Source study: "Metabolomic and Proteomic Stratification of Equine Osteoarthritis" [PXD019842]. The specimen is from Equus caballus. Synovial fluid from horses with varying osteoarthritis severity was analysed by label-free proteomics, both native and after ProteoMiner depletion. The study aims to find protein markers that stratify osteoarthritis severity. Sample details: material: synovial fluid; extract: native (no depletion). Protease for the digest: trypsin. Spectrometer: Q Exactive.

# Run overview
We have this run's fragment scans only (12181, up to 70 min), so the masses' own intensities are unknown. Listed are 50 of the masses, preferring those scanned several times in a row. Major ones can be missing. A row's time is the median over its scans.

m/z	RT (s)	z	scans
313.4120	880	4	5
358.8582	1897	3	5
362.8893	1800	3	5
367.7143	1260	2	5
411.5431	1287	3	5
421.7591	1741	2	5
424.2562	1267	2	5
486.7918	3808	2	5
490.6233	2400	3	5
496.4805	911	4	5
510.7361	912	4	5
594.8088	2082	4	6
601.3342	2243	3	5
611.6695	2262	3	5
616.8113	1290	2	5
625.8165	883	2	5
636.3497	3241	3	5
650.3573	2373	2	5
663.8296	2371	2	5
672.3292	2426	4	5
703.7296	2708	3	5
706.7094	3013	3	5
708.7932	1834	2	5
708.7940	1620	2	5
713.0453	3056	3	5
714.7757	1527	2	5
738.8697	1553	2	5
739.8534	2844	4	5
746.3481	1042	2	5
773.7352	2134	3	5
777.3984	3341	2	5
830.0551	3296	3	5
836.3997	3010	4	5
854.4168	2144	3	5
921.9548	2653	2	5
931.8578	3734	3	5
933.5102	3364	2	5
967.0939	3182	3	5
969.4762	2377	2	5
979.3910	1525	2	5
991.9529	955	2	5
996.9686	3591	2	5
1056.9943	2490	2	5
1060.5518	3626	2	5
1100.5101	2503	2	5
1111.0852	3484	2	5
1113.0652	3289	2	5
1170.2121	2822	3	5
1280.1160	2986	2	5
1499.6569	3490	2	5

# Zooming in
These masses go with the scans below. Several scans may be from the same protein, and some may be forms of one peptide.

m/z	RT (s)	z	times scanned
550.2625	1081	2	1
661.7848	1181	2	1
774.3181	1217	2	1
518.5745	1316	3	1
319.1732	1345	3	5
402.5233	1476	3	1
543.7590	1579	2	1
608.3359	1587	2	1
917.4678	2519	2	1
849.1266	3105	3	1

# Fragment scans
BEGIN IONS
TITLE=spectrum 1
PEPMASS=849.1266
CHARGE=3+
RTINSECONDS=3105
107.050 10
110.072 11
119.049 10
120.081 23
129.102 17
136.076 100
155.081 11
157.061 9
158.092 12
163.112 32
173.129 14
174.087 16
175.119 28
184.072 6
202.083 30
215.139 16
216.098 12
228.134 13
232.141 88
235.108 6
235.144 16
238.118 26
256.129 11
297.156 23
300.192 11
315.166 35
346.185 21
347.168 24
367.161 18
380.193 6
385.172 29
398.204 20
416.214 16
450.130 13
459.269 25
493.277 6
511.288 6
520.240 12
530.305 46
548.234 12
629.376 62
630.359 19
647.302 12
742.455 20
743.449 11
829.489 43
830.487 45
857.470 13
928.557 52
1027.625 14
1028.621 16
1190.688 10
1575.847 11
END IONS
Peak annotations:
175.119	y1 +R
232.141	y2 +G
346.185	y3 +N
459.269	y4 +L
530.305	y5 +A
629.376	y6 +V
742.455	y7 +I
829.489	y8 +S
928.557	y9 +V
1027.625	y10 +V
1190.688	y11 +Y
202.083	b2 +NS
315.166	b3 +I
416.214	b4 +T
857.470	b8
158.092	y1-NH3
184.072	b2-H2O
297.156	b3-H2O
398.204	b4-H2O
511.288	b5-H2O
174.087	a2
155.081	PG internal
215.139	IT internal
216.098	TN internal
228.134	NL internal
238.118	PGT-H2O internal
256.129	PGT internal
300.192	VSI internal
385.172	PGTE internal
548.234	PGTEY internal
647.302	PGTEYV internal
136.076	imm Y
830.487	y8 iso1
1028.621	y10 iso1
Ranked matches:
* NSITLTNLNPGTEYVVSIVALNGR: 0.99
From: Fibronectin (FN1, Q28377)

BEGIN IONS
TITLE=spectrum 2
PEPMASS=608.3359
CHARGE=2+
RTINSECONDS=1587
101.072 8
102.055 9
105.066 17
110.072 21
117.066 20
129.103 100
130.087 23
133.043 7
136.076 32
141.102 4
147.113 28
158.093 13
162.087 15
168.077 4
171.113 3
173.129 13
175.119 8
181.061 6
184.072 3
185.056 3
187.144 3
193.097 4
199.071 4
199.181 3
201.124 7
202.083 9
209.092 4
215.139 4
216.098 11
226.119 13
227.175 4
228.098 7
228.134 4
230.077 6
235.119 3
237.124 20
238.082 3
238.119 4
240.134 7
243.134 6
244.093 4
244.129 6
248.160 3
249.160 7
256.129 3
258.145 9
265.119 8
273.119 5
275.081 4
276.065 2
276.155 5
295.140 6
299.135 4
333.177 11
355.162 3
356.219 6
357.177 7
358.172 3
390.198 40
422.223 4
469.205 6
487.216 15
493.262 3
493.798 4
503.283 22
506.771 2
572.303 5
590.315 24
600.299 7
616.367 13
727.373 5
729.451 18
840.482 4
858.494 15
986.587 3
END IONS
Peak annotations:
147.113	y1 +K
276.155	y2 +E
333.177	y3 +G
390.198	y4 +G
503.283	y5 +I
616.367	y6 +L
729.451	y7 +L
858.494	y8 +E
986.587	y9 +K
493.798	y9 2+
230.077	b2 +[+57.0215]-GD
358.172	b3 +K
487.216	b4 +E
600.299	b5 +L
129.103	y1-H2O
130.087	y1-NH3
258.145	y2-H2O
840.482	y8-H2O
469.205	b4-H2O
202.083	a2
572.303	a5
228.134	IGG internal
244.093	GGE internal
356.219	ELL internal
357.177	IGGE internal
102.055	imm E
Ranked matches:
* [+57.0215]-GDKELLIGGEK: 0.75
From: Fibrinogen alpha chain (FGA, A0A3Q2HTG2), if the peptide is right

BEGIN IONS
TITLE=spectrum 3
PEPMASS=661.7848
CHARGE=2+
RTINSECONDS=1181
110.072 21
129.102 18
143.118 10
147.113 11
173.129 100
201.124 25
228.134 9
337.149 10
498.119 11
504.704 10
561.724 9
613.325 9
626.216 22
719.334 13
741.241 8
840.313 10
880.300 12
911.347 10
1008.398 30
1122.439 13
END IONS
Peak annotations:
147.113	y1 +K
741.241	y5
840.313	y6 +V
911.347	y7 +A
1008.398	y8 +P
504.704	y8 2+
1122.439	y9 +N
561.724	y9 2+
201.124	b2 +SI
719.334	b7
129.102	y1-H2O
173.129	a2
228.134	IN internal
110.072	imm H
Ranked matches:
* SINPAVDHC[+57.0215]C[+57.0215]K with a sodium ion in place of a proton (+21.982 Da); the site is not settled: 0.90
From: Afamin (AFM, F7B3I5)

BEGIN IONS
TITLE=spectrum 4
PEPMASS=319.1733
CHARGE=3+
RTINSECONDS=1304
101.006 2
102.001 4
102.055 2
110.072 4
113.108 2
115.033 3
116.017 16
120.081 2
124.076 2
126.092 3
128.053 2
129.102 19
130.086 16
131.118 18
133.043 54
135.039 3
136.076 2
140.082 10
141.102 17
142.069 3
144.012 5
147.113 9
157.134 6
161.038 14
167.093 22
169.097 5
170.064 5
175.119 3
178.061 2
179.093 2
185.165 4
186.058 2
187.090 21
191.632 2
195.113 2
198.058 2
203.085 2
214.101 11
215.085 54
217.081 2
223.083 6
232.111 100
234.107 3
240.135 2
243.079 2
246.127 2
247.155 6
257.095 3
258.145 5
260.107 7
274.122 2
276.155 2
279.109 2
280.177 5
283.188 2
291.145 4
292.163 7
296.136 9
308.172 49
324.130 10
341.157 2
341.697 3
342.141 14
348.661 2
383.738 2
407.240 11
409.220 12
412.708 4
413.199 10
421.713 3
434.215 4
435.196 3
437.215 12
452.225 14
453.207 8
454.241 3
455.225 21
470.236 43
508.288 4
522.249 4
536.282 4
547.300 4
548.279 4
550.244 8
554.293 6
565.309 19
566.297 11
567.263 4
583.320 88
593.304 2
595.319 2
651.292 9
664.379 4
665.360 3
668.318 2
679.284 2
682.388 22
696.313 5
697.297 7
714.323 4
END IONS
Peak annotations: -
Ranked matches: no reliable match

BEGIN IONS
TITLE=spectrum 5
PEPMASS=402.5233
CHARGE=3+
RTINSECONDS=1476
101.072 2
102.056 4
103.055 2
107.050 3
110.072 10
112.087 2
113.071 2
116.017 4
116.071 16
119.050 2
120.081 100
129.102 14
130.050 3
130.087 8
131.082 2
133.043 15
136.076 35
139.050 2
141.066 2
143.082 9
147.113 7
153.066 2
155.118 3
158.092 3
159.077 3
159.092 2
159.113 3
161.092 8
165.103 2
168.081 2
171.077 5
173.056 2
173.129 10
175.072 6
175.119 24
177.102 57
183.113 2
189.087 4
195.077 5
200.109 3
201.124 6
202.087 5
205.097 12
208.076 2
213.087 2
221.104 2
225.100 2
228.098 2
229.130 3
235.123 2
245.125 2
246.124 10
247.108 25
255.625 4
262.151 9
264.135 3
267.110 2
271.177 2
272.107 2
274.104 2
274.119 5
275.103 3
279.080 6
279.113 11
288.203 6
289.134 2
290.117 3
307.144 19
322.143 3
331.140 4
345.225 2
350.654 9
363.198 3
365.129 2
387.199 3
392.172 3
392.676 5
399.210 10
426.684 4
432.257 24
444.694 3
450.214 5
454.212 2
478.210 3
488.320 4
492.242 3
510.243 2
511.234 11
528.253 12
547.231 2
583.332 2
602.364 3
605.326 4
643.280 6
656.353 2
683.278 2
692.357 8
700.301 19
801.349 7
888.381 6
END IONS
Peak annotations:
175.119	y1 +R
262.151	y2 +S
399.210	y3 +H
200.109	y3 2+
528.253	y4 +E
643.280	y5 +D
322.143	y5 2+
700.301	y6 +G
350.654	y6 2+
801.349	y7 +T
888.381	y8 +S
444.694	y8 2+
205.097	b2 +GF
158.092	y1-NH3
245.125	y2-NH3
510.243	y4-H2O
255.625	y4-H2O 2+
683.278	y6-NH3
392.172	y7-H2O 2+
387.199	b4-H2O
177.102	a2
131.082	TG-CO internal
141.066	TG-H2O internal
159.077	TG internal
161.092	ST-CO internal
171.077	ST-H2O internal
173.056	GD internal
173.129	LS-CO internal
183.113	LS-H2O internal
189.087	ST internal
201.124	LS internal
225.100	HS internal
267.110	EH internal
274.104	TGD internal
102.056	imm E
110.072	imm H
112.087	imm R-NH3
120.081	imm F
Ranked matches:
* GFLSTGDEHSR: 0.99
From: Carboxylic ester hydrolase (LOC100050685, A0A9L0SFT5)

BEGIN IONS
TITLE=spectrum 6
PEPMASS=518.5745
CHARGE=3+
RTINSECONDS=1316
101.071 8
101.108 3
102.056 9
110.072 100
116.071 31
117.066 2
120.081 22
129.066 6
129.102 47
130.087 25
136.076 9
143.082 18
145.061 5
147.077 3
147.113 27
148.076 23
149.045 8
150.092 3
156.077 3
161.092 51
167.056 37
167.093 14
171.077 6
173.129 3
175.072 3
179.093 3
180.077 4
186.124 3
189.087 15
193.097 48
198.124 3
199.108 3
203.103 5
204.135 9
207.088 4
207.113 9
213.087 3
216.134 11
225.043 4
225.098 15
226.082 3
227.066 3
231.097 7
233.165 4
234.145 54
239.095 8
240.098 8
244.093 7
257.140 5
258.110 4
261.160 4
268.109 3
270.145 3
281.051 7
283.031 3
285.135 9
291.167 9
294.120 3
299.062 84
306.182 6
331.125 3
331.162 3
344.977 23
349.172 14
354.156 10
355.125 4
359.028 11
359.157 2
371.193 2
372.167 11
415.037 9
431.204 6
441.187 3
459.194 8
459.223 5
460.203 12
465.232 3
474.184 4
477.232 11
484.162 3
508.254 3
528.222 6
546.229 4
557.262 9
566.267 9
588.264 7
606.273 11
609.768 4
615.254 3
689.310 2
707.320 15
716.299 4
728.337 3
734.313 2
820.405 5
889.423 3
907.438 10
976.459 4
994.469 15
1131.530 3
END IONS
Peak annotations:
147.113	y1 +K
234.145	y2 +S
349.172	y3 +D
477.232	y4 +Q
606.273	y5 +E
707.320	y6 +T
820.405	y7 +L
907.438	y8 +S
994.469	y9 +S
1131.530	y10 +H
566.267	y10 2+
189.087	b2 +TS
734.313	b7
129.102	y1-H2O
130.087	y1-NH3
216.134	y2-H2O
331.162	y3-H2O
459.223	y4-H2O
460.203	y4-NH3
588.264	y5-H2O
689.310	y6-H2O
889.423	y8-H2O
976.459	y9-H2O
557.262	y10-H2O 2+
171.077	b2-H2O
258.110	b3-H2O
716.299	b7-H2O
161.092	a2
147.077	SS-CO internal
175.072	SS internal
203.103	TE-CO internal
207.088	HS-H2O internal
213.087	TE-H2O internal
225.098	HS internal
231.097	TE internal
244.093	QD internal
257.140	FH-CO internal
285.135	FH internal
331.125	QDS internal
354.156	SFH-H2O internal
359.157	TEQ internal
372.167	SFH internal
474.184	TEQD internal
101.071	imm Q
101.108	imm K
102.056	imm E
110.072	imm H
120.081	imm F
Ranked matches:
* TSSFHSSLTEQDSK: 0.99
From: Ig-like domain-containing protein (A0A3Q2LJM7)

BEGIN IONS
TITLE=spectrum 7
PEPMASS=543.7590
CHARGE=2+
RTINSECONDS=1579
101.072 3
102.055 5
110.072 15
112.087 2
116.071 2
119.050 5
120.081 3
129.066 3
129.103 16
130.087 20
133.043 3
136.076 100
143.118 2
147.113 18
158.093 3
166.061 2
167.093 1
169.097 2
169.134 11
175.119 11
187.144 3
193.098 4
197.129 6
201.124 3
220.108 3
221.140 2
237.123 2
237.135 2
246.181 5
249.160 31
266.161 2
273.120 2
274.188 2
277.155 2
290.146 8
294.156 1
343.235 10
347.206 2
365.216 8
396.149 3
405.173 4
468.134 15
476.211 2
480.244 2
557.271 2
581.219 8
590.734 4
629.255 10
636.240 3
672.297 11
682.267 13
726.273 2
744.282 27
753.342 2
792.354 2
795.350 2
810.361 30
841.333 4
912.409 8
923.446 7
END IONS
Peak annotations:
147.113	y1 +K
246.181	y2 +V
343.235	y3 +P
480.244	y4 +D[+21.9819]
753.342	y7 +GTD
810.361	y8 +G
923.446	y9 +L
277.155	b2 +YL
744.282	b7
841.333	b8 +P
129.103	y1-H2O
130.087	y1-NH3
792.354	y8-H2O
726.273	b7-H2O
249.160	a2
169.134	PV-CO internal
197.129	PV internal
136.076	imm Y
Ranked matches:
* YLGGTDDPVK plus a sodium ion in place of a proton (+21.982 Da), site not determined: 0.90
From: Carboxylic ester hydrolase (LOC100050685, A0A9L0SFT5) (or a close relative)

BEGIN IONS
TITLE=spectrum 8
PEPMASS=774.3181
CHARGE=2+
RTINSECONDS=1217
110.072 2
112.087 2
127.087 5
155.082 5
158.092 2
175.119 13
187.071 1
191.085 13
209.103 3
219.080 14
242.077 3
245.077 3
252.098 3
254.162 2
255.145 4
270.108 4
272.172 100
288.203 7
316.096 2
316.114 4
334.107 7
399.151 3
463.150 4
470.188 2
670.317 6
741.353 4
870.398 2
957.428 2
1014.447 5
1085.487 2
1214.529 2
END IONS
Peak annotations:
175.119	y1 +R
272.172	y2 +P
670.317	y6
741.353	y7 +A
870.398	y8 +E
957.428	y9 +S
1014.447	y10 +G
1085.487	y11 +A
1214.529	y12 +E
219.080	b2 +M[+15.9949]A
334.107	b3 +D
463.150	b4 +E
158.092	y1-NH3
254.162	y2-H2O
255.145	y2-NH3
155.082	b2-CH4SO
270.108	b3-CH4SO
316.096	b3-H2O
399.151	b4-CH4SO
470.188	b5-CH4SO
191.085	a2
187.071	AD internal
245.077	DE internal
316.114	ADE internal
112.087	imm R-NH3
Ranked matches:
* M[+15.9949]ADEAGSEAGPEDPR: 0.99
From: Fibrinogen alpha chain (FGA, A0A3Q2HTG2)

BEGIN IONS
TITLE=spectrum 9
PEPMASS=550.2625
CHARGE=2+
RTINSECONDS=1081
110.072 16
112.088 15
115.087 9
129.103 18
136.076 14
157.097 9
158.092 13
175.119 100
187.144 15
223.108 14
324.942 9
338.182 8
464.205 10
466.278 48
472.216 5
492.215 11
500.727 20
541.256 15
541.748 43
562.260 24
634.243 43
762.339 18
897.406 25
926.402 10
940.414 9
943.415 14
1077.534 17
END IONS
Peak annotations:
175.119	y1 +R
338.182	y2 +Y
466.278	y3 +K
943.415	y7
472.216	y7 2+
500.727	y8 2+ +G
157.097	b2 +VG
634.243	b6
762.339	b7 +K
158.092	y1-NH3
926.402	y7-NH3
492.215	y8-NH3 2+
129.103	a2
541.256	p-H2O 2+
541.748	p-NH3 2+
112.088	imm R-NH3
136.076	imm Y
Ranked matches:
* VGPENDKYR + a sodium ion in place of a proton (+21.982 Da) (site open): 0.90
From: Fibrinogen gamma chain (FGG, F6W2Y1)

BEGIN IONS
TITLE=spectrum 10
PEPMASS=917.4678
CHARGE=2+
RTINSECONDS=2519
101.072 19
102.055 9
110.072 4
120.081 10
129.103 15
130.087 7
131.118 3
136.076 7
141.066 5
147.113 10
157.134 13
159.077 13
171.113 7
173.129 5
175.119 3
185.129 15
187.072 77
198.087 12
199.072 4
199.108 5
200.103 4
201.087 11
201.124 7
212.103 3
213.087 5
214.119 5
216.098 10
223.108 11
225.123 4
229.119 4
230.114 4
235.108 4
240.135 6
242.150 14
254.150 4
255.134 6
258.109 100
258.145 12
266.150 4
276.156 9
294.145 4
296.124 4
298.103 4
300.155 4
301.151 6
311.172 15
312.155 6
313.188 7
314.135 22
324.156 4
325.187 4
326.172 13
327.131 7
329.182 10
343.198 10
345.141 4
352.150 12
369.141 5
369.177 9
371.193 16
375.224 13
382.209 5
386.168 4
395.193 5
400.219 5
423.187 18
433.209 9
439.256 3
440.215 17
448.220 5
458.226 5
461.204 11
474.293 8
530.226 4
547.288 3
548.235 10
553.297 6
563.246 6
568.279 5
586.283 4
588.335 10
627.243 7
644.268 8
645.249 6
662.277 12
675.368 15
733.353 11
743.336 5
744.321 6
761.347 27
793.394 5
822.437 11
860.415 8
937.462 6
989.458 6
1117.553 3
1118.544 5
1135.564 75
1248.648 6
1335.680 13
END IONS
Peak annotations:
147.113	y1 +K
276.156	y2 +E
375.224	y3 +V
474.293	y4 +V
588.335	y5 +N
675.368	y6 +S
822.437	y7 +F
937.462	y8 +D
1135.564	y10 +PT
1248.648	y11 +L
1335.680	y12 +S
187.072	b2 +GE
258.109	b3 +A
371.193	b4 +L
586.283	b6 +QS
129.103	y1-H2O
130.087	y1-NH3
258.145	y2-H2O
1117.553	y10-H2O
1118.544	y10-NH3
159.077	a2
230.114	a3
343.198	a4
157.134	AL-CO internal
171.113	PT-CO internal
173.129	SL-CO internal
185.129	AL internal
198.087	QS-H2O internal
199.108	PT internal
201.087	EA internal
201.124	SL internal
214.119	NV internal
216.098	QS internal
229.119	VE internal
235.108	FS internal
242.150	LQ internal
296.124	PTD-H2O internal
301.151	SNV internal
311.172	LQS-H2O internal
313.188	ALQ internal
314.135	PTD internal
329.182	LQS internal
400.219	ALQS internal
448.220	FSNV internal
461.204	PTDF internal
548.235	PTDFS internal
662.277	PTDFSN internal
101.072	imm Q
102.055	imm E
120.081	imm F
Ranked matches:
* GEALQSLPTDFSNVVEK: 0.99
From: Afamin (AFM, F7B3I5)

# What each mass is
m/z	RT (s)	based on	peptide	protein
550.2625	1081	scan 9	VGPENDKYR with a sodium ion in place of a proton (+21.982 Da); the site is not settled	FGG
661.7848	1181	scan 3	SINPAVDHC[+57.0215]C[+57.0215]K with a sodium ion in place of a proton (+21.982 Da); the site is not settled	AFM
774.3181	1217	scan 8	M[+15.9949]ADEAGSEAGPEDPR	FGA
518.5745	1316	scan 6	TSSFHSSLTEQDSK	Ig-like domain-containing protein (A0A3Q2LJM7)
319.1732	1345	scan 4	unknown	-
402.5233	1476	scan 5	GFLSTGDEHSR	Carboxylic ester hydrolase (A0A9L0SFT5)
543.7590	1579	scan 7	YLGGTDDPVK, carrying a sodium ion in place of a proton (+21.982 Da) at an undetermined site	Carboxylic ester hydrolase (A0A9L0SFT5) (or a close relative)
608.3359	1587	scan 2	[+57.0215]-GDKELLIGGEK (uncertain)	FGA, if the peptide is right
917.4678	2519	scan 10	GEALQSLPTDFSNVVEK	AFM
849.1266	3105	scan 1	NSITLTNLNPGTEYVVSIVALNGR	FN1

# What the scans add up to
- Scans 3 and 10: 2 peptides of Afamin (AFM, F7B3I5). These scans cover residues 490-500 and 563-579 of its 604 residues.
- Scans 5 and 7: 2 peptides of Carboxylic ester hydrolase (LOC100050685, A0A9L0SFT5). These scans cover residues 177-187 and 389-398 of its 550 residues. 1 of the peptides could also come from a close relative.